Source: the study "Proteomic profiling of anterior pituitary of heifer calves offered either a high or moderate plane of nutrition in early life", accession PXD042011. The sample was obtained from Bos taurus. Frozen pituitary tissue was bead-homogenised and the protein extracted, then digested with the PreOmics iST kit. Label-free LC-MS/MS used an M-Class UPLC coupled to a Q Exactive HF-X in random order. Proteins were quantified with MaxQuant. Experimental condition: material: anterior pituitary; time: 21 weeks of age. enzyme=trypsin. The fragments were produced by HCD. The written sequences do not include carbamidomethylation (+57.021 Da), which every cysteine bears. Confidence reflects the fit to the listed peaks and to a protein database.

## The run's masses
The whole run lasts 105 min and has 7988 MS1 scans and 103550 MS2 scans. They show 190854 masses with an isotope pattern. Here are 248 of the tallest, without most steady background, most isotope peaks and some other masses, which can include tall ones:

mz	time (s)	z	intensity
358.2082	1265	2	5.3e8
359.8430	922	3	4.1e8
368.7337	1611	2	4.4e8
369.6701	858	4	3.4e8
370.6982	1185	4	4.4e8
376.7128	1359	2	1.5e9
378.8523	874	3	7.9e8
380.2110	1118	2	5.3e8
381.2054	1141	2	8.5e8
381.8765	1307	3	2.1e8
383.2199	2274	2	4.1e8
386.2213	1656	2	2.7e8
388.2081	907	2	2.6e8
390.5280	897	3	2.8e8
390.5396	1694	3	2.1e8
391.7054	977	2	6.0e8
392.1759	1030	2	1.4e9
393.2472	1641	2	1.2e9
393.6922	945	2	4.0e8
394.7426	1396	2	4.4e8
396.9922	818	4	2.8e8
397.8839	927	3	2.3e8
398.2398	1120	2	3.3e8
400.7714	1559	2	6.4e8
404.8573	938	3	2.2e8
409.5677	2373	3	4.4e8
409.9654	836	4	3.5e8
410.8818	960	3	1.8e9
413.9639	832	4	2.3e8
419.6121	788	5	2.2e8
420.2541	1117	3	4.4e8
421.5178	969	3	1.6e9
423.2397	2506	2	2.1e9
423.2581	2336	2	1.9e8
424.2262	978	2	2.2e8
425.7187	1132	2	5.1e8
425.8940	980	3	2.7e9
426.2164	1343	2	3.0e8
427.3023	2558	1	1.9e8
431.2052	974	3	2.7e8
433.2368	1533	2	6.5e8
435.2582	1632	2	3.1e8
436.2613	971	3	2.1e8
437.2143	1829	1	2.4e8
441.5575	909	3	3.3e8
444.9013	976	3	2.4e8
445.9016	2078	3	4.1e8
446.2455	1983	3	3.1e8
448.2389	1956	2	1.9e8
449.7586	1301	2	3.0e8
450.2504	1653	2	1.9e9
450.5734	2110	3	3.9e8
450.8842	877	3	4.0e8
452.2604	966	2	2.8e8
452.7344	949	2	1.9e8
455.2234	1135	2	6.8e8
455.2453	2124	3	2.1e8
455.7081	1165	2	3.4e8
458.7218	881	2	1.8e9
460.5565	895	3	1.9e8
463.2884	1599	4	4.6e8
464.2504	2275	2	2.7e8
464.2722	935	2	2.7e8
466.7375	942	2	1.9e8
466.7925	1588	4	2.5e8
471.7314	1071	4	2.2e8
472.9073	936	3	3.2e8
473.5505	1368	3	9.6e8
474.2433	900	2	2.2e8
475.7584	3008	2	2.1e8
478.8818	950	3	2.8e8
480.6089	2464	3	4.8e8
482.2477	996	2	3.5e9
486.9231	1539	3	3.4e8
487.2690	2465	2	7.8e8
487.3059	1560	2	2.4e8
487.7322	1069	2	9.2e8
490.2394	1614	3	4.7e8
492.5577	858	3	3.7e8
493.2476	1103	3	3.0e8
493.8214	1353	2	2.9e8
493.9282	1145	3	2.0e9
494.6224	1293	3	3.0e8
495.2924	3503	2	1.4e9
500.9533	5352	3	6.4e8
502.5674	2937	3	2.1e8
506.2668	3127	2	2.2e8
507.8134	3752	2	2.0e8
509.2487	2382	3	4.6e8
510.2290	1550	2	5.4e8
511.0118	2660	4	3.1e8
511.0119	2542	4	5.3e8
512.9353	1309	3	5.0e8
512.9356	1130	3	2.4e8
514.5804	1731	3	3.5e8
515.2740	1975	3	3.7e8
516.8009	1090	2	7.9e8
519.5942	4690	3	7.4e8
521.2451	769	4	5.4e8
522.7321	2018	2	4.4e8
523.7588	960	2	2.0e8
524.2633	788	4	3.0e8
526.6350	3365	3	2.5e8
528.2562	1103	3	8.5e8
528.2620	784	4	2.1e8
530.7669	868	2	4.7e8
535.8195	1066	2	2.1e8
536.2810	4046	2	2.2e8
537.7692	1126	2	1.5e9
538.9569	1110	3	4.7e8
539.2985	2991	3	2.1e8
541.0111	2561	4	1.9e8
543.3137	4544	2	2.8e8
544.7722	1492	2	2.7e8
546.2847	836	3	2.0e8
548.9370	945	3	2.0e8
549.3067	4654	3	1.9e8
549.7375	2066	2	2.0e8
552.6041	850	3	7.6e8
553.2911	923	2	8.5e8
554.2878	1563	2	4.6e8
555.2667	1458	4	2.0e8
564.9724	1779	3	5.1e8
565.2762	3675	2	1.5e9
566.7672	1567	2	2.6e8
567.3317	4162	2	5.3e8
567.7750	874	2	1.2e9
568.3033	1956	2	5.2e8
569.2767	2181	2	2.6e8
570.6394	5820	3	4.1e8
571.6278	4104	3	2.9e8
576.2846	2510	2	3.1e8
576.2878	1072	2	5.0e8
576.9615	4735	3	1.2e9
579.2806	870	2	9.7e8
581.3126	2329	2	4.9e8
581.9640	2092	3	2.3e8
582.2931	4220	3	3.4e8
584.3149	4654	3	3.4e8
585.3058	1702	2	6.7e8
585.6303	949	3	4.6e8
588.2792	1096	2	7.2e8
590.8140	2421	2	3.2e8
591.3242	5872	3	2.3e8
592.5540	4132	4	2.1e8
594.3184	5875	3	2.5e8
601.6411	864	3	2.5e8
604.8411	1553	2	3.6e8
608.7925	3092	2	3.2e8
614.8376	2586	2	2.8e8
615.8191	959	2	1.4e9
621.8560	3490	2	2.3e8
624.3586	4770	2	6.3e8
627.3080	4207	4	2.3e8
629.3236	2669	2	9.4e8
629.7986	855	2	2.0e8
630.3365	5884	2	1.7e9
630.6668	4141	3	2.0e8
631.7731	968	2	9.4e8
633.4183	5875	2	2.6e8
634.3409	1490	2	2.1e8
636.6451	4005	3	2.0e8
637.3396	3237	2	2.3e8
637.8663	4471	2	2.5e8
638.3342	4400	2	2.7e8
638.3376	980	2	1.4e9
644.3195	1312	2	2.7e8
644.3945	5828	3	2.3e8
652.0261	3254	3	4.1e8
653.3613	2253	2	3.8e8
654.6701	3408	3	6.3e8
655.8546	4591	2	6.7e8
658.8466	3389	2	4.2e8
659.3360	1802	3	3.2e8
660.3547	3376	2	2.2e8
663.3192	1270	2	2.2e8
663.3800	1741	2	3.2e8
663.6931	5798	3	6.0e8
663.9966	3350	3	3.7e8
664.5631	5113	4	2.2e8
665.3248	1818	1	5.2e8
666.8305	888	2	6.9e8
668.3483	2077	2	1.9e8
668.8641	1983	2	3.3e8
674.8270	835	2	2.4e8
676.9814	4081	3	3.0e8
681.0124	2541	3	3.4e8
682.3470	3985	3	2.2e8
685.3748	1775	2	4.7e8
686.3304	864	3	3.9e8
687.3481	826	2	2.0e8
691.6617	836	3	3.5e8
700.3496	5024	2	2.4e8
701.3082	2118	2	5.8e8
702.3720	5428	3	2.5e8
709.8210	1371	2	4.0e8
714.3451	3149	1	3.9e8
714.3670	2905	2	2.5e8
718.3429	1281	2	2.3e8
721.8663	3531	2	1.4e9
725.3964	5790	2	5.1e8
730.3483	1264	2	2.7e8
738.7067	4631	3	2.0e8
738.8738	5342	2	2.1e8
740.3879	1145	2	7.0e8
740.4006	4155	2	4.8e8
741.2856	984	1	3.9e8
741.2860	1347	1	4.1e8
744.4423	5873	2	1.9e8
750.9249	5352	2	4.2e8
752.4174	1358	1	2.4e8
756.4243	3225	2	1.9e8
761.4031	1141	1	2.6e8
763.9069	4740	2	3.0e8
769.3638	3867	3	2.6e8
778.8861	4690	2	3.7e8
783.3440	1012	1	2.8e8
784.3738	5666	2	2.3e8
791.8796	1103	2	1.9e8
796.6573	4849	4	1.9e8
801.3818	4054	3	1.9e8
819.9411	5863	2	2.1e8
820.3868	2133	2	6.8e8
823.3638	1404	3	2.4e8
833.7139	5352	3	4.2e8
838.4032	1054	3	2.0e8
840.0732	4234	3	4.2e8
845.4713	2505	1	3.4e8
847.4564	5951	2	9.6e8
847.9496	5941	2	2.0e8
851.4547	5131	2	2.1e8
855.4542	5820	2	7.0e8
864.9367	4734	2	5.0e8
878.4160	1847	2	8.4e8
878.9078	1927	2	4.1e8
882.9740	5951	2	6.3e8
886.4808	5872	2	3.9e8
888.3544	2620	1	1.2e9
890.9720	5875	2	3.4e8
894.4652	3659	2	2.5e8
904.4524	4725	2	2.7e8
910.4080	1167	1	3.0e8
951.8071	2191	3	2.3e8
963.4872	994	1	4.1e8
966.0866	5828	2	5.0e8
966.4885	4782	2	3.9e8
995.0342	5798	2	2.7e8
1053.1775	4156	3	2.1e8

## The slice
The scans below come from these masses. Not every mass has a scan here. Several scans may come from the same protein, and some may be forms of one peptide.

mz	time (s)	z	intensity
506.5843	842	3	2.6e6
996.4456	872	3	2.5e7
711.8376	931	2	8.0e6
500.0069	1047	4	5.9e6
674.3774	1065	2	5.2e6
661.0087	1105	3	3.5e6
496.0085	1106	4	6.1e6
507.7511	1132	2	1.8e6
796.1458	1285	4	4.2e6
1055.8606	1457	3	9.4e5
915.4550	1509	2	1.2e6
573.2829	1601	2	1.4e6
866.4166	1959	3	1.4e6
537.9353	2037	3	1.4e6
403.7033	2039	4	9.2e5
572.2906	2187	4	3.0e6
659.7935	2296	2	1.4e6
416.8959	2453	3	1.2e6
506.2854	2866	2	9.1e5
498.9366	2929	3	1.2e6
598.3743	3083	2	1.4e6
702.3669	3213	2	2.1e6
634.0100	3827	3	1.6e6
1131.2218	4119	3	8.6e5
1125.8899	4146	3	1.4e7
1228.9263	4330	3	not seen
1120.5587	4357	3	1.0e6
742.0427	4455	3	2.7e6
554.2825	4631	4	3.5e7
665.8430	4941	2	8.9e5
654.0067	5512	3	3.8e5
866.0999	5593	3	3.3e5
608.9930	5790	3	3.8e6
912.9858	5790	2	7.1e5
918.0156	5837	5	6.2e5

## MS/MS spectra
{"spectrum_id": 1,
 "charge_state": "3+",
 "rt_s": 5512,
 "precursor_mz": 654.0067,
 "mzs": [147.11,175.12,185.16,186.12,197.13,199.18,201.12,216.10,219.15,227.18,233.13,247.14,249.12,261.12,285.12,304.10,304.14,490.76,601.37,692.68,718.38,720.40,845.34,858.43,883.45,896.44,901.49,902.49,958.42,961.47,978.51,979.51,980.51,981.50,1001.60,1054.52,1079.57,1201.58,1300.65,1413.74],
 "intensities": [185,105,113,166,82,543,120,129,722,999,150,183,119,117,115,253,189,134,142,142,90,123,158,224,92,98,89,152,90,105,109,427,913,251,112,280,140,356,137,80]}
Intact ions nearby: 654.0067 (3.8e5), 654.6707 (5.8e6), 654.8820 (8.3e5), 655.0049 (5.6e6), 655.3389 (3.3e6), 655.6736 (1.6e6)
Interpreted peaks: 147.11 [y1], 883.45 [y9], 490.76 [y10^2], 980.51 [b11]
Top hit: TGLASSPPTPAPEPTPTGGPK
Confidence: 0.50
Source protein: Integral membrane protein GPR175 (TPRA1, A0AAA9S806), if the peptide is right
Probably mixed in: VFTNSLVFGTSDRVYEK, charge 3, m/z 654.67; its peaks: 247.14 [b2], 1054.52 [y9], 1201.58 [y10], 1300.65 [y11], 1413.74 [y12]

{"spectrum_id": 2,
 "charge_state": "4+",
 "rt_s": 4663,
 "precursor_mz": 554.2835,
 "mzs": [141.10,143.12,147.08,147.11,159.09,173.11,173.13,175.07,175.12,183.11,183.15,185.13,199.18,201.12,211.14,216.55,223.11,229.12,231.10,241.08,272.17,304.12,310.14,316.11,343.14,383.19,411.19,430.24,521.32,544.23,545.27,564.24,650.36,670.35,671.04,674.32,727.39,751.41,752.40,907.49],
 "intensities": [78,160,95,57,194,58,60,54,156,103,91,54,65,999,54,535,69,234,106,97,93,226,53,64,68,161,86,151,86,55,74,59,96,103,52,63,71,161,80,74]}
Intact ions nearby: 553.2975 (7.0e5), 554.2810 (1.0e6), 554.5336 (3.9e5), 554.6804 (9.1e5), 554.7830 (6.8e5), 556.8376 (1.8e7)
Interpreted peaks: no assignments
Top hit: no confident match

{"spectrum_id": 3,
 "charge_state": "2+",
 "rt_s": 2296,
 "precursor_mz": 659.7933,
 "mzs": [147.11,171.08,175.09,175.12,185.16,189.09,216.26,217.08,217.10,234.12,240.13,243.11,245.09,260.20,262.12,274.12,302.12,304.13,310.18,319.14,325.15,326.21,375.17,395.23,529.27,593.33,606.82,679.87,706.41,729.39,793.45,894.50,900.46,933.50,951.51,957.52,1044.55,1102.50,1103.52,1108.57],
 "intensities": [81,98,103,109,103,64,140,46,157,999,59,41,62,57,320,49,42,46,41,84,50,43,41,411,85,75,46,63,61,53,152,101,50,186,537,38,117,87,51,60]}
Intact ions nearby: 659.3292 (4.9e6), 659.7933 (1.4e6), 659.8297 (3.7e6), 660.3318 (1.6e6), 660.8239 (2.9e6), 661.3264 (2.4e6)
Interpreted peaks: 147.11 [y1], 310.18 [y2], 900.46 [y7], 1102.50 [y9], 217.08 [b2], 189.09 [a2]
Top hit: TDSDSDFQLYK
Confidence: 0.90
Source protein: AMP deaminase (AMPD2, A0A3Q1M723)

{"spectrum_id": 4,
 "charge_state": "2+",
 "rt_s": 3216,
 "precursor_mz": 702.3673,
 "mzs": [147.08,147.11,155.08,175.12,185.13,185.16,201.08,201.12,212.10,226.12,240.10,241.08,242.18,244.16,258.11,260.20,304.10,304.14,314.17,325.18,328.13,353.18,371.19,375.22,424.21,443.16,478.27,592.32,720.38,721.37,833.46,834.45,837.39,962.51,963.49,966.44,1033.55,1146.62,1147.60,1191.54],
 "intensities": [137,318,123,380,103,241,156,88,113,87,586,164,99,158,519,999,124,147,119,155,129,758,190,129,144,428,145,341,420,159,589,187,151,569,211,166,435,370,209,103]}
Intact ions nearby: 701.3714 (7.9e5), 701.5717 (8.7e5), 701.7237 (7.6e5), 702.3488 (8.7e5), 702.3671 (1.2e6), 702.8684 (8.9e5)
Interpreted peaks: 175.12 [y1], 478.27 [y4], 592.32 [y5], 720.38 [y6], 833.46 [y7], 962.51 [y8], 1033.55 [y9], 1146.62 [y10], 258.11 [b2], 371.19 [b3], 240.10 [b2-H2O], 241.08 [b2-NH3], 353.18 [b3-H2O], 424.21 [b4-H2O], 966.44 [b9-NH3], 185.13 [internal LA], 314.17 [internal LAE]
Top hit: EQLAELQNGFVR
Confidence: 0.99
Source protein: Golgin A2 (GOLGA2, A0A3Q1LTM9)

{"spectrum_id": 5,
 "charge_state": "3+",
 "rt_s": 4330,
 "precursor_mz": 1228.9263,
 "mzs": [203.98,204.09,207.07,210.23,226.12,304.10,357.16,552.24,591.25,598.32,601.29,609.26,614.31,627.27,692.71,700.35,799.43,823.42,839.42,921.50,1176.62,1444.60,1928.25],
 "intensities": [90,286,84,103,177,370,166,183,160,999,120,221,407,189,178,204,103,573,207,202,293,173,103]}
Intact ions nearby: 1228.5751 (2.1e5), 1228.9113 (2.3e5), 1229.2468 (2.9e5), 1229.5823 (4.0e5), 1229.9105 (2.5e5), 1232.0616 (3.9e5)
Interpreted peaks: no assignments
Top hit: unidentified

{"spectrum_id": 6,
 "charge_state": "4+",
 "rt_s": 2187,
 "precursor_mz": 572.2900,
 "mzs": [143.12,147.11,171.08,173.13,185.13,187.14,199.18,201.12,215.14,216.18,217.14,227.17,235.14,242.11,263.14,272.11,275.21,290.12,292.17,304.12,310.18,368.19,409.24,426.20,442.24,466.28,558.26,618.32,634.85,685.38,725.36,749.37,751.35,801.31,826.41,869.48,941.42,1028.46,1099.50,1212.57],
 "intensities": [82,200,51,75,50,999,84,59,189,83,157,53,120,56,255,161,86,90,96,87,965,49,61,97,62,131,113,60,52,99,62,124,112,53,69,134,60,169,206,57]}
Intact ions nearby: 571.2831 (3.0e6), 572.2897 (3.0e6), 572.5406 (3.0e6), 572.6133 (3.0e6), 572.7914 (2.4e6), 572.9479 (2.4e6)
Interpreted peaks: 147.11 [y1], 275.21 [y2], 869.48 [y7], 634.85 [y11^2], 685.38 [y12^2], 201.12 [b2], 558.26 [b5], 426.20 [b4-H2O], 801.31 [b7-NH3], 941.42 [b17-NH3^2], 173.13 [a2]
Top hit: LSNENMEVTSALQSEQHIKK
Confidence: 0.90
Source protein: Golgin A2 (GOLGA2, A0A3Q1LTM9)
Probably mixed in: TLGTMIASDTSGDYRK, charge 3, m/z 572.61; its peaks: 215.14 [b2], 466.28 [y3], 725.36 [y6], 826.41 [y7], 1028.46 [y9], 1099.50 [y10]

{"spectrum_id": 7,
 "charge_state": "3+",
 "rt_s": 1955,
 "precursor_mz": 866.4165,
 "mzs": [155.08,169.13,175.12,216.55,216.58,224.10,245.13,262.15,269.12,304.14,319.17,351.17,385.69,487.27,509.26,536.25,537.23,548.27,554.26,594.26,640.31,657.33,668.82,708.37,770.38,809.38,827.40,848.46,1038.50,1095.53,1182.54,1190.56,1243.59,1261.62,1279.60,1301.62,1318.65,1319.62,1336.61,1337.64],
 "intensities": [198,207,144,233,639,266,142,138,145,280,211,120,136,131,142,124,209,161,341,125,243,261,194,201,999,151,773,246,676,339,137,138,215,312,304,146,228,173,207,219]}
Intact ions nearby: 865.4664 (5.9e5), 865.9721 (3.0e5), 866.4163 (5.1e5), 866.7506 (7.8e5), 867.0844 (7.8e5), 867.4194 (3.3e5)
Interpreted peaks: 175.12 [y1], 262.15 [y2], 319.17 [y3], 487.27 [y5], 657.33 [y7], 770.38 [y8], 385.69 [y8^2], 827.40 [y9], 1038.50 [y11], 1095.53 [y12], 548.27 [y12^2], 1182.54 [y13], 1279.60 [y14], 640.31 [y14^2], 1336.61 [y15], 668.82 [y15^2], 554.26 [b6], 809.38 [b9], 1190.56 [b14], 1261.62 [b15], 1318.65 [b16], 1319.62 [y15-NH3], 536.25 [b6-H2O], 537.23 [b6-NH3], 594.26 [b7-NH3], 1243.59 [b15-H2O], 1301.62 [b16-NH3], 155.08 [internal GP], 269.12 [internal NGP]
Top hit: GENGPVGPTGPVGAAGPSGPNGP[+15.9949]P[+15.9949]GPAGSR
Confidence: 0.75
Source protein: Collagen alpha-2(I) chain (COL1A2, P02465), if the peptide is right

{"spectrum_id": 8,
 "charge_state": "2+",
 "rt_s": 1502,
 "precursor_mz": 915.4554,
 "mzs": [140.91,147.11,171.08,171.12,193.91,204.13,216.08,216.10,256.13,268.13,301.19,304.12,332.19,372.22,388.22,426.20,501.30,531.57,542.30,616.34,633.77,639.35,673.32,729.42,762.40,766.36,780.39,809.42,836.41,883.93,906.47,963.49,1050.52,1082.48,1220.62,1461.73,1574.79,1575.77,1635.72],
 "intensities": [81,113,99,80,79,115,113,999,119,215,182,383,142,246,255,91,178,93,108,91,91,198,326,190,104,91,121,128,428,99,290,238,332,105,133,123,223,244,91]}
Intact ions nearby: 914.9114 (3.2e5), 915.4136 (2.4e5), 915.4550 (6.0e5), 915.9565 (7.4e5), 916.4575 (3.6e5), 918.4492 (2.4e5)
Interpreted peaks: 147.11 [y1], 204.13 [y2], 372.22 [y4], 542.30 [y6], 639.35 [y7], 809.42 [y9], 906.47 [y10], 963.49 [y11], 1050.52 [y12], 1220.62 [y14], 1461.73 [y17], 1574.79 [y18], 836.41 [y19^2], 256.13 [b3], 426.20 [b5], 780.39 [b9], 171.08 [internal P[+15.9949]G], 268.13 [internal GPP[+15.9949]]
Top hit: TGPP[+15.9949]GPSGISGPP[+15.9949]GPP[+15.9949]GPAGK
Confidence: 0.70
Other contenders: TGPP[+15.9949]GPSGISGPP[+15.9949]GPPGP[+15.9949]AGK [0.05]
The peaks do not settle the modification site.
Source protein: Collagen alpha-2(I) chain (COL1A2, P02465), if the peptide is right

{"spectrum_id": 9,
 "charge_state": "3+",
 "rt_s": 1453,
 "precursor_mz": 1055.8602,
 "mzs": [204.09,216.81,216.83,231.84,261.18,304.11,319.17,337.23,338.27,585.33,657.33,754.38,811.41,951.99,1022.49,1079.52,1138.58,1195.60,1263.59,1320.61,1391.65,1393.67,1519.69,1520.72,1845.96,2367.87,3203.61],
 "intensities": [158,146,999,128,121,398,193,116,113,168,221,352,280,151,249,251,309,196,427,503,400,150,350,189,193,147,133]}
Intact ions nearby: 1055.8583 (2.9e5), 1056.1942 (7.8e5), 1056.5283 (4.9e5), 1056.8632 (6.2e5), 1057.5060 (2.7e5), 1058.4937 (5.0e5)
Interpreted peaks: no assignments
Top hit: unidentified

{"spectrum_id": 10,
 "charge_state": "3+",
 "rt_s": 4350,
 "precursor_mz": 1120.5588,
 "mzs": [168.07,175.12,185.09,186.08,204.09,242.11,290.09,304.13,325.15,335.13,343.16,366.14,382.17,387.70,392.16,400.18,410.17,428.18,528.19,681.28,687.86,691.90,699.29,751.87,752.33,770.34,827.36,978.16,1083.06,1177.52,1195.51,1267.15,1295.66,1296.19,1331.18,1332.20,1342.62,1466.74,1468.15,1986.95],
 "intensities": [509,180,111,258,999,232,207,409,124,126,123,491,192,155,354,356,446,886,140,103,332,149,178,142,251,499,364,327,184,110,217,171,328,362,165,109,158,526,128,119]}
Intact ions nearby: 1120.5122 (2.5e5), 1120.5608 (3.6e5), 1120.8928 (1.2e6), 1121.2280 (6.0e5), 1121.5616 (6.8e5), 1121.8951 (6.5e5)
Interpreted peaks: 175.12 [y1], 387.70 [y7^2], 687.86 [y13^2], 1083.06 [y22^2], 1267.15 [y26^2], 1295.66 [y27^2], 1331.18 [y28^2], 1466.74 [y31^2], 242.11 [b3], 428.18 [b5], 699.29 [b8], 770.34 [b9], 827.36 [b10], 1195.51 [b14], 410.17 [b5-H2O], 681.28 [b8-H2O], 752.33 [b9-H2O], 1177.52 [b14-H2O], 400.18 [a5], 185.09 [internal PS], 325.15 [internal GPP[+15.9949]G], 343.16 [internal P[+15.9949]GTA]
Top hit: GPSGEP[+15.9949]GTAGPP[+15.9949]GTPGPQGLLGAP[+15.9949]GFLGLP[+15.9949]GSRGER
Confidence: 0.35
Source protein: Collagen alpha-2(I) chain (COL1A2, P02465), if the peptide is right

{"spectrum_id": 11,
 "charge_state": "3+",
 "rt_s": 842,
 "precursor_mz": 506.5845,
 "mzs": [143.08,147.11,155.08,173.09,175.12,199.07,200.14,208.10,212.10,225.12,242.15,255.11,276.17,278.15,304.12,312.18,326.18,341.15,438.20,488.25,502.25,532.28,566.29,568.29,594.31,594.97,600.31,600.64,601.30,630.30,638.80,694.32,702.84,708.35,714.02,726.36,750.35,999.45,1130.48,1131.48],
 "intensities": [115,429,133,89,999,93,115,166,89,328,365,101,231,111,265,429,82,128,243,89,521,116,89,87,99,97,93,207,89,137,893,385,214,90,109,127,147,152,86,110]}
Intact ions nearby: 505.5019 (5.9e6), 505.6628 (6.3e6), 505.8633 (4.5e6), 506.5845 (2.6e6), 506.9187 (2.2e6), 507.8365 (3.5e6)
Interpreted peaks: 147.11 [y1], 278.15 [y2], 750.35 [y7], 502.25 [y9^2], 638.80 [y12^2], 242.15 [b2], 694.32 [y13-NH3^2], 225.12 [b2-NH3]
Top hit: LQGSEPRPSSSNMK
Confidence: 0.90
Source protein: Kinesin light chain 4 (KLC4, Q2HJJ0)

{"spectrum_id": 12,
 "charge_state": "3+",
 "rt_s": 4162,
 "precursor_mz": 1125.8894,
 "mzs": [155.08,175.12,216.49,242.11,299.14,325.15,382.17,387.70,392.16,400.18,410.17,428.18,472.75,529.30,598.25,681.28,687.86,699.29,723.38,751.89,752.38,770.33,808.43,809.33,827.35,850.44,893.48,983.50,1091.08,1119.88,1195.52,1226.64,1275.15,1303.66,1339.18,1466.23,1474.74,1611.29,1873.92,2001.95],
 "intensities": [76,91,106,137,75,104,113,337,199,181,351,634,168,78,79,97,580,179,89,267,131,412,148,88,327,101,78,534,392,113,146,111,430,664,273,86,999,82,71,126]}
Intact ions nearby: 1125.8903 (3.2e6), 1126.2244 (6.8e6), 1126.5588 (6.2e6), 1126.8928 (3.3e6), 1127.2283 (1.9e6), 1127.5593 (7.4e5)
Interpreted peaks: 175.12 [y1], 387.70 [y7^2], 472.75 [y9^2], 687.86 [y13^2], 723.38 [y14^2], 751.89 [y15^2], 808.43 [y16^2], 893.48 [y18^2], 1091.08 [y22^2], 1226.64 [y25^2], 1275.15 [y26^2], 1303.66 [y27^2], 1339.18 [y28^2], 1474.74 [y31^2], 1611.29 [y34^2], 155.08 [b2], 242.11 [b3], 299.14 [b4], 428.18 [b5], 598.25 [b7], 699.29 [b8], 770.33 [b9], 827.35 [b10], 1195.52 [b14], 2001.95 [b23], 1466.23 [y31-NH3^2], 410.17 [b5-H2O], 681.28 [b8-H2O], 400.18 [a5], 1119.88 [p-H2O^3], 325.15 [internal GPP[+15.9949]G]
Top hit: GPSGEP[+15.9949]GTAGPP[+15.9949]GTP[+15.9949]GPQGLLGAP[+15.9949]GFLGLP[+15.9949]GSRGER
Confidence: 0.65
Source protein: Collagen alpha-2(I) chain (COL1A2, P02465), if the peptide is right

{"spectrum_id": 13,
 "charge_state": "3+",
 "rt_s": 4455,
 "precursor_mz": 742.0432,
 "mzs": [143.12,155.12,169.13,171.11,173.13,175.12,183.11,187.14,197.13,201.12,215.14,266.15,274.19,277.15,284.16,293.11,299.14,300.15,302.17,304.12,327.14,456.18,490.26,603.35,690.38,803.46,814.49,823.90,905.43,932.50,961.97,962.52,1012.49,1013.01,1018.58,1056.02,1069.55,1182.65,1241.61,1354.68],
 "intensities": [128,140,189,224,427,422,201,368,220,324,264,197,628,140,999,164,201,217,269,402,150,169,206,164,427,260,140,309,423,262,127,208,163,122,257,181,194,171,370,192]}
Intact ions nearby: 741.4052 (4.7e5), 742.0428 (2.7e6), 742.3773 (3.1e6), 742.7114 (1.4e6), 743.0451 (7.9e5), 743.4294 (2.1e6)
Interpreted peaks: 175.12 [y1], 274.19 [y2], 490.26 [y4], 603.35 [y5], 690.38 [y6], 803.46 [y7], 932.50 [y8], 1069.55 [y9], 1241.61 [y11], 1354.68 [y12], 823.90 [y14^2], 905.43 [y15^2], 961.97 [y16^2], 1012.49 [y17^2], 1056.02 [y18^2], 201.12 [b2], 302.17 [b3], 183.11 [b2-H2O], 284.16 [b3-H2O], 173.13 [a2], 143.12 [internal LG-CO], 171.11 [internal LG], 187.14 [internal TL-CO], 197.13 [internal TL-H2O], 215.14 [internal TL], 277.15 [internal LY], 293.11 [internal YE], 299.14 [internal YY-CO], 300.15 [internal ELG], 327.14 [internal YY], 456.18 [internal YYE]
Top hit: ISTLYYELGDHELSLSEVR
Confidence: 0.99
Source protein: DnaJ homolog subfamily C member 3 (DNAJC3, Q27968)

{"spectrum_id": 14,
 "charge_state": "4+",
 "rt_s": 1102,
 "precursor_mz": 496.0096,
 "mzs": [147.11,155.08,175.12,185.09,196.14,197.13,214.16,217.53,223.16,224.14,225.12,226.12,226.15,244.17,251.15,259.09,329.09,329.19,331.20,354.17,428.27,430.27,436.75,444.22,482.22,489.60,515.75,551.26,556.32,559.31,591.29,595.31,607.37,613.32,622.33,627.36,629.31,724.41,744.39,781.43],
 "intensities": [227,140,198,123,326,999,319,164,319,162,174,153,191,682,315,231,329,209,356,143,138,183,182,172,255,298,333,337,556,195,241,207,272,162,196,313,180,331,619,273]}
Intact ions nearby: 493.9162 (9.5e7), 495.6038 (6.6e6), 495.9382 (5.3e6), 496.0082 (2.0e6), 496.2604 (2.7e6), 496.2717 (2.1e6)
Interpreted peaks: 175.12 [y1], 329.19 [y3], 428.27 [y4], 556.32 [y6], 627.36 [y7], 724.41 [y8], 781.43 [y9], 515.75 [b11^2], 551.26 [b12^2], 629.31 [b14^2], 226.12 [internal GPA]
Top hit: HGNRGEPGPAGAVGPAGAVGPR
Confidence: 0.90
Source protein: Collagen alpha-2(I) chain (COL1A2, P02465)

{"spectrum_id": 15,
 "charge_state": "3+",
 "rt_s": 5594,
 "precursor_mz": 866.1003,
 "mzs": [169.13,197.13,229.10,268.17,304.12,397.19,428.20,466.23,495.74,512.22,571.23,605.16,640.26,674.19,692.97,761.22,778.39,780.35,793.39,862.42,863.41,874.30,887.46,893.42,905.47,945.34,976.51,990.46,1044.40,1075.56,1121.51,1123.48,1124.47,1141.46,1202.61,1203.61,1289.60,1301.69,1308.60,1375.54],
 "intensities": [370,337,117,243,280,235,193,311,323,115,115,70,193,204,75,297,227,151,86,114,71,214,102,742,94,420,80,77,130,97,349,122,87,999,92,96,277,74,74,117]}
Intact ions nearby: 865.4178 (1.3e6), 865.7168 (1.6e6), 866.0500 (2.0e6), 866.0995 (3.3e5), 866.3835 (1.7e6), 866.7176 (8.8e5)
Interpreted peaks: 1202.61 [y11], 1301.69 [y12], 640.26 [b6], 197.13 [a2], 1203.61 [y11+i]
Top hit: [-17.0265]-QLGDNEAITQEIVGSAHLENYALK
Confidence: 0.60
Source protein: Vacuolar protein sorting-associated protein VTA1 homolog (VTA1, Q32L63), if the peptide is right

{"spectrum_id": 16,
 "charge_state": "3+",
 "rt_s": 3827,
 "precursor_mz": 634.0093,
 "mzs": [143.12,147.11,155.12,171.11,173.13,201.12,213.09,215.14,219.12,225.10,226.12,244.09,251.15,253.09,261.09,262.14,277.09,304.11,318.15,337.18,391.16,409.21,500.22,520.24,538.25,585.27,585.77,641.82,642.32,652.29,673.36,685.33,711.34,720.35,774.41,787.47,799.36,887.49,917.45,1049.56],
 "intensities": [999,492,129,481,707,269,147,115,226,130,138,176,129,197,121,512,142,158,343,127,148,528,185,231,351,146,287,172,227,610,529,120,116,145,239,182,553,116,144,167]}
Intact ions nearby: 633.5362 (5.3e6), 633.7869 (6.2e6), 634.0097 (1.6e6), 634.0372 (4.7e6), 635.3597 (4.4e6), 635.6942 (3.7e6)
Interpreted peaks: 147.11 [y1], 673.36 [y6], 337.18 [y6^2], 774.41 [y7], 887.49 [y8], 201.12 [b2], 173.13 [a2]
Top hit: SLNNQIETLLTPEGSRK
Confidence: 0.90
Source protein: Collagen alpha-2(I) chain (COL1A2, P02465)

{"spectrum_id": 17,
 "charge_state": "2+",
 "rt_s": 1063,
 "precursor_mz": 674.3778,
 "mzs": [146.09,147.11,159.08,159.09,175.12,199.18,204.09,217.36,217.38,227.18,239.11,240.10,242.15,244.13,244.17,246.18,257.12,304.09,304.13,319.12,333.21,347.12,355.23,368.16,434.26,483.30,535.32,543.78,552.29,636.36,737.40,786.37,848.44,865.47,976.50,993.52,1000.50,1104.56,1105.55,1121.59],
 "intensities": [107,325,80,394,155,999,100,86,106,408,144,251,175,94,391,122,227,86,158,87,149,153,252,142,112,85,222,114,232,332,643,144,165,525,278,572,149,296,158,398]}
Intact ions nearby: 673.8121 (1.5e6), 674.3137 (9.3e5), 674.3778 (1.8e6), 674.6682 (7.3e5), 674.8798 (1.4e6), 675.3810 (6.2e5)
Interpreted peaks: 147.11 [y1], 246.18 [y2], 333.21 [y3], 434.26 [y4], 636.36 [y6], 737.40 [y7], 865.47 [y8], 993.52 [y9], 1121.59 [y10], 227.18 [b2], 355.23 [b3], 483.30 [b4], 848.44 [y8-NH3], 976.50 [y9-NH3], 1104.56 [y10-NH3], 552.29 [y10-H2O^2], 199.18 [a2], 242.15 [internal LQ], 257.12 [internal QQ]
Top hit: LLQQQTTTTSVK
Confidence: 0.99
Source protein: KRT4 protein (KRT4, A4IFP2)

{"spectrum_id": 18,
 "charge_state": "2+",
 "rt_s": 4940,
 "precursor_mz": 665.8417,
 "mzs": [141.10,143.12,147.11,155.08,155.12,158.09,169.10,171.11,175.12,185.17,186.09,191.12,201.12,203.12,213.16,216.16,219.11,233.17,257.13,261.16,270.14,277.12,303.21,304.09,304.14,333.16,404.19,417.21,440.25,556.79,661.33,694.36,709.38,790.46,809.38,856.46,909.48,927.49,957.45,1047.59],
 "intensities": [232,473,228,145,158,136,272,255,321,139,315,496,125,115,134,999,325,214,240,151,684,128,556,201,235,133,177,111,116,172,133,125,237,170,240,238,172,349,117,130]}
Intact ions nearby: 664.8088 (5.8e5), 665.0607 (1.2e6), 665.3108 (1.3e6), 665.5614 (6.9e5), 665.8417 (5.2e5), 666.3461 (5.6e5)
Interpreted peaks: no assignments
Top hit: no reliable match

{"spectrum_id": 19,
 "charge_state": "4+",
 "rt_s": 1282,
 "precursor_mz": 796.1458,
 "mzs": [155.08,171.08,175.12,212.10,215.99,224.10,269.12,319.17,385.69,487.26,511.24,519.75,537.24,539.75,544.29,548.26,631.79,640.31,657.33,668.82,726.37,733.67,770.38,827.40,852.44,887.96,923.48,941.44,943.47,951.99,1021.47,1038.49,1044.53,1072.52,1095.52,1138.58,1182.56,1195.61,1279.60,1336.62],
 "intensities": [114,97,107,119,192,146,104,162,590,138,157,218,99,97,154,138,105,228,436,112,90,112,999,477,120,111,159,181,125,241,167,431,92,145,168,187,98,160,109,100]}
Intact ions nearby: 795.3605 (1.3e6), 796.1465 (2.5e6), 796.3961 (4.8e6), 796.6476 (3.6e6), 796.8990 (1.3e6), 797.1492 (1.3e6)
Interpreted peaks: 175.12 [y1], 319.17 [y3], 487.26 [y5], 544.29 [y6], 657.33 [y7], 770.38 [y8], 385.69 [y8^2], 827.40 [y9], 941.44 [y10], 1038.49 [y11], 519.75 [y11^2], 1095.52 [y12], 548.26 [y12^2], 1182.56 [y13], 1279.60 [y14], 640.31 [y14^2], 1336.62 [y15], 668.82 [y15^2], 1138.58 [b12], 1195.61 [b13], 852.44 [b19^2], 887.96 [b20^2], 923.48 [b21^2], 951.99 [b22^2], 1021.47 [y11-NH3], 511.24 [y11-NH3^2], 539.75 [y12-NH3^2], 631.79 [y14-NH3^2], 943.47 [b22-NH3^2], 155.08 [internal GP], 171.08 [internal GP[+15.9949]], 212.10 [internal PN], 269.12 [internal GPN]
Top hit: GTKGPKGENGP[+15.9949]VGPTGPVGAAGPSGPNGP[+15.9949]P[+15.9949]GPAGSR
Confidence: 0.15
Other contenders: GTKGP[+15.9949]KGENGPVGPTGPVGAAGPSGPNGP[+15.9949]P[+15.9949]GPAGSR [0.15]
The peaks do not settle the modification site.
Source protein: Collagen alpha-2(I) chain (COL1A2, P02465), if the peptide is right

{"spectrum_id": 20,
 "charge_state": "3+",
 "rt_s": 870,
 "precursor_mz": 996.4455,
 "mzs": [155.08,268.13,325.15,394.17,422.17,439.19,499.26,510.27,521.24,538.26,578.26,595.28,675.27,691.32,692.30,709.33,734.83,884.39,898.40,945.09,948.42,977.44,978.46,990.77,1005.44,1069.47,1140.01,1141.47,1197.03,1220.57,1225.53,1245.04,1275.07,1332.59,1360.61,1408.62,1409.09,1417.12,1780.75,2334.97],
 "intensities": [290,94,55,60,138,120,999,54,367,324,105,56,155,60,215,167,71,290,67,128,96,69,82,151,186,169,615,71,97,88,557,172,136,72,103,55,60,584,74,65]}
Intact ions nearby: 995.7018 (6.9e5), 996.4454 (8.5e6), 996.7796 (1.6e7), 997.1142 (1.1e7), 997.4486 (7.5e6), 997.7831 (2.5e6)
Interpreted peaks: 499.26 [y5], 898.40 [y9], 1069.47 [y11], 734.83 [y15^2], 884.39 [y18^2], 948.42 [y20^2], 1005.44 [y21^2], 1140.01 [y24^2], 1197.03 [y25^2], 1225.53 [y26^2], 1275.07 [y27^2], 1360.61 [y29^2], 1417.12 [y30^2], 945.09 [y30^3], 977.44 [y31^3], 155.08 [b2], 268.13 [b3], 325.15 [b4], 439.19 [b5], 538.26 [b6], 595.28 [b7], 709.33 [b8], 978.46 [b11], 1220.57 [b14], 1245.04 [b27^2], 1408.62 [y30-NH3^2], 422.17 [b5-NH3], 521.24 [b6-NH3], 578.26 [b7-NH3], 691.32 [b8-H2O], 692.30 [b8-NH3], 510.27 [a6], 990.77 [p-NH3^3]
Top hit: GPP[+15.9949]GNVGNP[+15.9949]GVNGAP[+15.9949]GEAGRDGNP[+15.9949]GNDGPP[+15.9949]GR
Confidence: 0.35
Source protein: Collagen alpha-2(I) chain (COL1A2, P02465), if the peptide is right

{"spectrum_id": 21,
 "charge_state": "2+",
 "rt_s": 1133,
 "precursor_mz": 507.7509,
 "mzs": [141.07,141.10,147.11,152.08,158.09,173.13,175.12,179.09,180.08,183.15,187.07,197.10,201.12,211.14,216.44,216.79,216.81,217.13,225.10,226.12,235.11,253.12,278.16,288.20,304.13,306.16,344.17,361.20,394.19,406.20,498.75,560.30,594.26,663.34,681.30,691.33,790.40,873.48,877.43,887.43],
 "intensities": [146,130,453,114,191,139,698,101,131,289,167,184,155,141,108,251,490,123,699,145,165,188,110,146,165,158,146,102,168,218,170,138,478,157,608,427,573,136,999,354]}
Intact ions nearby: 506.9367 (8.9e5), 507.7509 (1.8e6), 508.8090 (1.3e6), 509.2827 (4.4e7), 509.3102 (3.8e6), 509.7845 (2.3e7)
Interpreted peaks: 175.12 [y1], 361.20 [y2], 560.30 [y4], 691.33 [y5], 790.40 [y6], 877.43 [y7], 225.10 [b2], 158.09 [y1-NH3], 344.17 [y2-NH3], 306.16 [b3-H2O], 197.10 [a2], 498.75 [p-H2O^2]
Top hit: HSVMAQWR
Confidence: 0.99
Source protein: Fatty-acid amide hydrolase 1 (FAAH, A0A3Q1NLX2)

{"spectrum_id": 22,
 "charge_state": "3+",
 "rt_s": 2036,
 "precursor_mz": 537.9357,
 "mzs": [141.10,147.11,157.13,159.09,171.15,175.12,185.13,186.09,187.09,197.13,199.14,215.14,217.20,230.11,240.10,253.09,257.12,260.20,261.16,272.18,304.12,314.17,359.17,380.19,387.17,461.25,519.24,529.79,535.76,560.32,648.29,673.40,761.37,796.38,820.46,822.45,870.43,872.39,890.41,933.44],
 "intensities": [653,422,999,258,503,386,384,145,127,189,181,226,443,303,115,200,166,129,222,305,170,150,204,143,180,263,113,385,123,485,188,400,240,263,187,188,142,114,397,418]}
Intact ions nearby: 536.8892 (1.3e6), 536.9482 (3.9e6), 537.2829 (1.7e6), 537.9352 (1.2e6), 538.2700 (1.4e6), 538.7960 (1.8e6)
Interpreted peaks: 175.12 [y1], 796.38 [y6], 933.44 [y7], 535.76 [y8^2], 272.18 [a2], 159.09 [imm W]
Top hit: LWELHHETEVYR
Confidence: 0.90
Source protein: Fatty-acid amide hydrolase 1 (FAAH, A0A3Q1NLX2)
Probably mixed in: AIEIEEENK, charge 2, m/z 537.77; its peaks: 147.11 [y1], 185.13 [b2], 261.16 [y2], 314.17 [b3], 648.29 [y5], 761.37 [y6], 890.41 [y7]

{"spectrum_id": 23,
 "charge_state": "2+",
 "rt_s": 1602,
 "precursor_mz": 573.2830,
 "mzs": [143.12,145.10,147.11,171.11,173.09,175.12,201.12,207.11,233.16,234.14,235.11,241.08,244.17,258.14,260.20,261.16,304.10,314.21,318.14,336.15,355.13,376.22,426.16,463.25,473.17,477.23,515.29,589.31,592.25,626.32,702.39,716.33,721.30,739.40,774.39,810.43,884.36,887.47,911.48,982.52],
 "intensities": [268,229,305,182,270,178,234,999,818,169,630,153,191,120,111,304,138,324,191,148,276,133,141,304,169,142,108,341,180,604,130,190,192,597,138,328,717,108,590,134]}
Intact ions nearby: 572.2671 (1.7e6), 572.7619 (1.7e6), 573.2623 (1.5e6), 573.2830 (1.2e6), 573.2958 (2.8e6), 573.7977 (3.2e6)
Interpreted peaks: 147.11 [y1], 589.31 [y4], 702.39 [y5], 887.47 [y7], 258.14 [y2-NH3], 241.08 [b2-H2O], 355.13 [b3-H2O], 426.16 [b4-H2O]
Top hit: EENAIWQQK
Confidence: 0.90
Source protein: Golgin A2 (GOLGA2, A0A3Q1LTM9)
Probably mixed in: YATALYSAASK, charge 2, m/z 573.30; its peaks: 234.14 [y2], 235.11 [b2], 336.15 [b3], 376.22 [y4], 463.25 [y5], 626.32 [y6], 739.40 [y7], 810.43 [y8], 911.48 [y9], 982.52 [y10]

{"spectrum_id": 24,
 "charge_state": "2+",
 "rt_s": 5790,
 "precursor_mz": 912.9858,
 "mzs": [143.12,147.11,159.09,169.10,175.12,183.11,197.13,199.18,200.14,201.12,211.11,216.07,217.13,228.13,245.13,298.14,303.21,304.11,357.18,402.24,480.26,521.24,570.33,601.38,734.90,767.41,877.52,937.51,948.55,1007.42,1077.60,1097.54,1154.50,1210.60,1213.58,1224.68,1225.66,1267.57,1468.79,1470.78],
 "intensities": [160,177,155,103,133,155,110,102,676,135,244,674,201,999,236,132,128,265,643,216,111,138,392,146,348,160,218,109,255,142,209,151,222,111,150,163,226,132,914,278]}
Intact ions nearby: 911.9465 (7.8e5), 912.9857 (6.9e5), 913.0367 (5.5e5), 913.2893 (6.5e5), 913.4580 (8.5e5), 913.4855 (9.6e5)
Interpreted peaks: 147.11 [y1], 303.21 [y2], 601.38 [y5], 877.52 [y7], 948.55 [y8], 1077.60 [y9], 1224.68 [y10], 1468.79 [y12], 734.90 [y12^2], 228.13 [b2], 357.18 [b3], 211.11 [b2-NH3], 200.14 [a2], 217.13 [internal PF-CO], 245.13 [internal PF], 521.24 [internal EPFF]
Top hit: NLEPFFEAYINALRK
Confidence: 0.99
Source protein: KRT4 protein (KRT4, A4IFP2)

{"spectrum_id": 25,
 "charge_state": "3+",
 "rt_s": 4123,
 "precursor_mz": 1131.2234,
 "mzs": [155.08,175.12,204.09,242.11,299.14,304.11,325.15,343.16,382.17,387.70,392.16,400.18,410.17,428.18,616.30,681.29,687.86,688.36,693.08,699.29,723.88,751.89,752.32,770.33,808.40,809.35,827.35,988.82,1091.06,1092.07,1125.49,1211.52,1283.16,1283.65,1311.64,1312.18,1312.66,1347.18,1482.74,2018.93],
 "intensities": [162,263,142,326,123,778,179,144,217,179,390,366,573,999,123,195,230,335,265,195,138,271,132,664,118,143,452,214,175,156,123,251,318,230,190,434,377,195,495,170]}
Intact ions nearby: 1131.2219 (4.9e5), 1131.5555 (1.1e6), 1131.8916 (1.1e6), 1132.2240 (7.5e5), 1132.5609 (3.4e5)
Interpreted peaks: 175.12 [y1], 387.70 [y7^2], 687.86 [y13^2], 751.89 [y15^2], 1283.16 [y26^2], 1347.18 [y28^2], 1482.74 [y31^2], 155.08 [b2], 242.11 [b3], 299.14 [b4], 428.18 [b5], 699.29 [b8], 770.33 [b9], 827.35 [b10], 1211.52 [b14], 410.17 [b5-H2O], 681.29 [b8-H2O], 752.32 [b9-H2O], 809.35 [b10-H2O], 400.18 [a5], 688.36 [y13^2+i]
Top hit: GPSGEP[+15.9949]GTAGP[+15.9949]P[+15.9949]GTP[+15.9949]GPQGLLGAP[+15.9949]GFLGLP[+15.9949]GSRGER
Confidence: 0.35
Source protein: Collagen alpha-2(I) chain (COL1A2, P02465), if the peptide is right

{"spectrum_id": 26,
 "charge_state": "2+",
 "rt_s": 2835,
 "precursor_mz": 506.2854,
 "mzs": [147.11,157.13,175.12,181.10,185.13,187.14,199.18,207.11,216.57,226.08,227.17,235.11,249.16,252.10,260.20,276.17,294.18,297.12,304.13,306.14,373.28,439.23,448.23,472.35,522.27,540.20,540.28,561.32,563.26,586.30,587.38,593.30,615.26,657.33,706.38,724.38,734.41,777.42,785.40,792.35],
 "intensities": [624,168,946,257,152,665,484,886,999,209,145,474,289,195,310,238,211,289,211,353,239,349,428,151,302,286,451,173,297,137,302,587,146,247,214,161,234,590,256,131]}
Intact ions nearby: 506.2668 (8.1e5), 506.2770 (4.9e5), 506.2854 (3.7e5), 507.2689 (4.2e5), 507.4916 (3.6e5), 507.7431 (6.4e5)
Interpreted peaks: 175.12 [y1], 276.17 [y2], 439.23 [y3], 586.30 [y4], 657.33 [y5], 785.40 [y6], 227.17 [b2], 199.18 [a2]
Top hit: LLQAFYTR
Confidence: 0.99
Source protein: Isoleucine--tRNA ligase, mitochondrial (IARS2, G3MWG4)
Probably mixed in: AYALAFAER, charge 2, m/z 506.27; its peaks: 235.11 [b2], 306.14 [b3], 522.27 [y4], 593.30 [y5], 706.38 [y6], 777.42 [y7]

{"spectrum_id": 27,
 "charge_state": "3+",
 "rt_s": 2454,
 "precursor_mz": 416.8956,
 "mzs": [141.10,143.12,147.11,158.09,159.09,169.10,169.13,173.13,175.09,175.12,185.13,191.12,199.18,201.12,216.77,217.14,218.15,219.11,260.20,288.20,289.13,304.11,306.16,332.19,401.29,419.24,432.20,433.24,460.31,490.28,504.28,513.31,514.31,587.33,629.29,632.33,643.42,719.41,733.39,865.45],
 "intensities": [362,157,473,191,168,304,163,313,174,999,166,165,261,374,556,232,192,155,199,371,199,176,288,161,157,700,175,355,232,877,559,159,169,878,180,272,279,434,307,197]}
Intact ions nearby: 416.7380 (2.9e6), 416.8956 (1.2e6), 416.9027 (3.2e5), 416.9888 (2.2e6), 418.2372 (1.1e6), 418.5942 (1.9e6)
Interpreted peaks: 147.11 [y1], 218.15 [y2], 332.19 [y3], 433.24 [y4], 504.28 [y5], 432.20 [b3], 632.33 [b5], 201.12 [y2-NH3]
Top hit: FFHSLLATNAK
Confidence: 0.99
Source protein: Histamine N-methyltransferase (HNMT, Q58DV7)

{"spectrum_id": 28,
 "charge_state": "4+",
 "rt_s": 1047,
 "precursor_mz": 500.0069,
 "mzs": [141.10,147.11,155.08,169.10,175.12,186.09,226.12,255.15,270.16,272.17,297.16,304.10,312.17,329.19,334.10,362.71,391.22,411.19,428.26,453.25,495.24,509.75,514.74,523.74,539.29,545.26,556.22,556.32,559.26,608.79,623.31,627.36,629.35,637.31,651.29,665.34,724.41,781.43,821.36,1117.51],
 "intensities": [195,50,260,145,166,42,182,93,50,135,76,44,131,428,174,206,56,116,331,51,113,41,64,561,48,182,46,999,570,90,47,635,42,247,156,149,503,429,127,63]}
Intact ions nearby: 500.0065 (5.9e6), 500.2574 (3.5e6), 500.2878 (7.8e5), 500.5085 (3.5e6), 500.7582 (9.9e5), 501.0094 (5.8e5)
Compared with scan 14, this peptide measures about 15.99 Da heavier. Recurring here: that scan's y1, y3, y4, y6, y7, y8 and y9. Shifted by that mass, divided by the ion's charge: scan 14's b11^2 to 523.74, b12^2 to 559.26, b14^2 to 637.31.
Interpreted peaks: 175.12 [y1], 272.17 [y2], 329.19 [y3], 428.26 [y4], 556.32 [y6], 627.36 [y7], 724.41 [y8], 362.71 [y8^2], 781.43 [y9], 391.22 [y9^2], 651.29 [b6], 821.36 [b8], 411.19 [b8^2], 495.24 [b10^2], 523.74 [b11^2], 1117.51 [b12], 559.26 [b12^2], 608.79 [b13^2], 637.31 [b14^2], 255.15 [y2-NH3], 312.17 [y3-NH3], 539.29 [y6-NH3], 514.74 [b11-H2O^2], 141.10 [internal PA-CO], 155.08 [internal GP], 169.10 [internal PA], 226.12 [internal GPA], 297.16 [internal PAGA], 453.25 [internal PAGAVG]
Top hit: HGNRGEP[+15.9949]GPAGAVGPAGAVGPR
Confidence: 0.75
Source protein: Collagen alpha-2(I) chain (COL1A2, P02465), if the peptide is right

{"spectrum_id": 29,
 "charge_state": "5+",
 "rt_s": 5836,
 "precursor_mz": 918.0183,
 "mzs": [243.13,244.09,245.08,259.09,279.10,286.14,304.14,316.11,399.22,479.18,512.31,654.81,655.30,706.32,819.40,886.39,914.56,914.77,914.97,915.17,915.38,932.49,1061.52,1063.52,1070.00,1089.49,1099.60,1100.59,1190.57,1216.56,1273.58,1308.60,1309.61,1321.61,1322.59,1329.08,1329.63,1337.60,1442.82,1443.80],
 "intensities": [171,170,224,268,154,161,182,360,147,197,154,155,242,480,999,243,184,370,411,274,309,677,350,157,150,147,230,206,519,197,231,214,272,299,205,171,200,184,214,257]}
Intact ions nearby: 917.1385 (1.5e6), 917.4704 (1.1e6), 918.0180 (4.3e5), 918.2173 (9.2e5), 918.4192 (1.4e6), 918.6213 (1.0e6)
Interpreted peaks: 1100.59 [y9], 1070.00 [y18^2], 1273.58 [y21^2], 1337.60 [y22^2], 706.32 [b6], 819.40 [b7], 932.49 [b8], 1061.52 [b9], 1190.57 [b10], 1321.61 [b11], 1329.08 [y22-NH3^2], 316.11 [internal DEA], 479.18 [internal YDEA]
Top hit: DRAEAYLIEEMYDEAIQDYETAQEHNENDQQIREGLEK
Confidence: 0.90
Source protein: DnaJ homolog subfamily C member 3 (DNAJC3, Q27968)

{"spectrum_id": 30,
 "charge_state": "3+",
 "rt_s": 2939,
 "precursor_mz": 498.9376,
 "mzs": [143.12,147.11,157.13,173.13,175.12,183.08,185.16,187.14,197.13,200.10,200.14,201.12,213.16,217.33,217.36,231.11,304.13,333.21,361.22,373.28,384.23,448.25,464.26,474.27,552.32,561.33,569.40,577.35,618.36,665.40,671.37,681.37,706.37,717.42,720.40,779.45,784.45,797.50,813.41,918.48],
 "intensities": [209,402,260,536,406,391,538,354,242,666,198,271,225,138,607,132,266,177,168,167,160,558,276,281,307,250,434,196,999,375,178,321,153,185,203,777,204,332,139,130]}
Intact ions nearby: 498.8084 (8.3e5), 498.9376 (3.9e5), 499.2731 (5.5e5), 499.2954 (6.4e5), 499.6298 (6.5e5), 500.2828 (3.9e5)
Interpreted peaks: 147.11 [y1], 333.21 [y3], 464.26 [y4], 577.35 [y5], 706.37 [y6], 213.16 [b2], 918.48 [b7], 185.16 [a2]
Top hit: VLREYQELMSVK
Confidence: 0.99
Source protein: KRT4 protein (KRT4, A4IFP2)

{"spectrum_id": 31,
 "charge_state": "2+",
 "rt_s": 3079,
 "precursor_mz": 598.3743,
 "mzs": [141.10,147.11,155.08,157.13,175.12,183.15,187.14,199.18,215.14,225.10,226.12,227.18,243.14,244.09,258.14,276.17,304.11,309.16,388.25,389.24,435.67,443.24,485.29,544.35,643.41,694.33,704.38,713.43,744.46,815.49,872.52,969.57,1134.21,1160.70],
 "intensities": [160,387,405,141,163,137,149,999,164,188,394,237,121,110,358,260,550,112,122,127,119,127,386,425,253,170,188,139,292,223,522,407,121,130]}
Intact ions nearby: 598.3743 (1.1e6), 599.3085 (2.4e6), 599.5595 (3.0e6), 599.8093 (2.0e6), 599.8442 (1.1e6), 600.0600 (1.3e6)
Interpreted peaks: 147.11 [y1], 388.25 [y3], 544.35 [y5], 643.41 [y6], 744.46 [y7], 815.49 [y8], 872.52 [y9], 969.57 [y10], 485.29 [y10^2], 227.18 [b2], 258.14 [y2-NH3], 199.18 [a2], 155.08 [internal PG], 226.12 [internal PGA]
Top hit: LIPGATVGVLQK
Confidence: 0.99
Source protein: Integrin beta-6 (ITGB6, Q8SQB8)

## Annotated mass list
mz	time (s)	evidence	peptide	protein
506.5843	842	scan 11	LQGSEPRPSSSNMK	KLC4
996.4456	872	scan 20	GPP[+15.9949]GNVGNP[+15.9949]GVNGAP[+15.9949]GEAGRDGNP[+15.9949]GNDGPP[+15.9949]GR (only a guess)	COL1A2, if the peptide is right
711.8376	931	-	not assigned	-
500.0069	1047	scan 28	HGNRGEP[+15.9949]GPAGAVGPAGAVGPR (uncertain)	COL1A2, if the peptide is right
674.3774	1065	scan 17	LLQQQTTTTSVK	KRT4
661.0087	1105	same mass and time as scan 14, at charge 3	HGNRGEPGPAGAVGPAGAVGPR	COL1A2
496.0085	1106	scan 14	HGNRGEPGPAGAVGPAGAVGPR	COL1A2
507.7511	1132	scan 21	HSVMAQWR	FAAH
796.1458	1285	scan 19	GTKGPKGENGP[+15.9949]VGPTGPVGAAGPSGPNGP[+15.9949]P[+15.9949]GPAGSR (only a guess)	COL1A2, if the peptide is right
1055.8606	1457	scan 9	not assigned	-
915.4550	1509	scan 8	TGPP[+15.9949]GPSGISGPP[+15.9949]GPP[+15.9949]GPAGK (uncertain)	COL1A2, if the peptide is right
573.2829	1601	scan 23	EENAIWQQK	GOLGA2
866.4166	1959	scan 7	GENGPVGPTGPVGAAGPSGPNGP[+15.9949]P[+15.9949]GPAGSR (uncertain)	COL1A2, if the peptide is right
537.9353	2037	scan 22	LWELHHETEVYR	FAAH
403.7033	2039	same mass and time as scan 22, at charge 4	LWELHHETEVYR	FAAH
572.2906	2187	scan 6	LSNENMEVTSALQSEQHIKK	GOLGA2
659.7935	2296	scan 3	TDSDSDFQLYK	AMPD2
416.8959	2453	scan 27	FFHSLLATNAK	HNMT
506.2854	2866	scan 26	LLQAFYTR	IARS2
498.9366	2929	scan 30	VLREYQELMSVK	KRT4
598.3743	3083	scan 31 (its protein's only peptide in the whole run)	LIPGATVGVLQK	ITGB6 (rests on one peptide)
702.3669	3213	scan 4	EQLAELQNGFVR	GOLGA2
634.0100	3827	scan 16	SLNNQIETLLTPEGSRK	COL1A2
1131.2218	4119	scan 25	GPSGEP[+15.9949]GTAGP[+15.9949]P[+15.9949]GTP[+15.9949]GPQGLLGAP[+15.9949]GFLGLP[+15.9949]GSRGER (only a guess)	COL1A2, if the peptide is right
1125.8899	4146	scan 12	GPSGEP[+15.9949]GTAGPP[+15.9949]GTP[+15.9949]GPQGLLGAP[+15.9949]GFLGLP[+15.9949]GSRGER (uncertain)	COL1A2, if the peptide is right
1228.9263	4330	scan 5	not assigned	-
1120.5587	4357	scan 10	GPSGEP[+15.9949]GTAGPP[+15.9949]GTPGPQGLLGAP[+15.9949]GFLGLP[+15.9949]GSRGER (only a guess)	COL1A2, if the peptide is right
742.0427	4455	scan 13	ISTLYYELGDHELSLSEVR	DNAJC3
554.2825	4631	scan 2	not assigned	-
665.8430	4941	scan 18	not assigned	-
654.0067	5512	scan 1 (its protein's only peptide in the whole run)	TGLASSPPTPAPEPTPTGGPK (uncertain)	TPRA1, if the peptide is right (rests on one peptide)
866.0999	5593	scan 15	[-17.0265]-QLGDNEAITQEIVGSAHLENYALK (uncertain)	VTA1, if the peptide is right
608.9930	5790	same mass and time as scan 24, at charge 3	NLEPFFEAYINALRK	KRT4
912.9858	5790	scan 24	NLEPFFEAYINALRK	KRT4
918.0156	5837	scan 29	DRAEAYLIEEMYDEAIQDYETAQEHNENDQQIREGLEK	DNAJC3

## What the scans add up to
- Scans 4, 6 and 23: 3 peptides of Golgin A2 (GOLGA2, A0A3Q1LTM9). These scans cover residues 435-443 and 580-611 of its 1032 residues.
- Scans 13 and 29: 2 peptides of DnaJ homolog subfamily C member 3 (DNAJC3, Q27968). These scans cover residues 228-246 and 345-382 of its 504 residues.
- Scans 14 and 16: 2 peptides of Collagen alpha-2(I) chain (COL1A2, P02465). These scans cover residues 973-994 and 1139-1155 of its 1364 residues. Scans 7, 8, 10, 12, 19, 20, 25 and 28 may belong here too.
- Scans 17, 24 and 30: 3 peptides of KRT4 protein (KRT4, A4IFP2). These scans cover residues 181-207 and 428-439 of its 549 residues.
- Scans 21 and 22: 2 peptides of Fatty-acid amide hydrolase 1 (FAAH, A0A3Q1NLX2). These scans cover residues 397-416 of its 532 residues.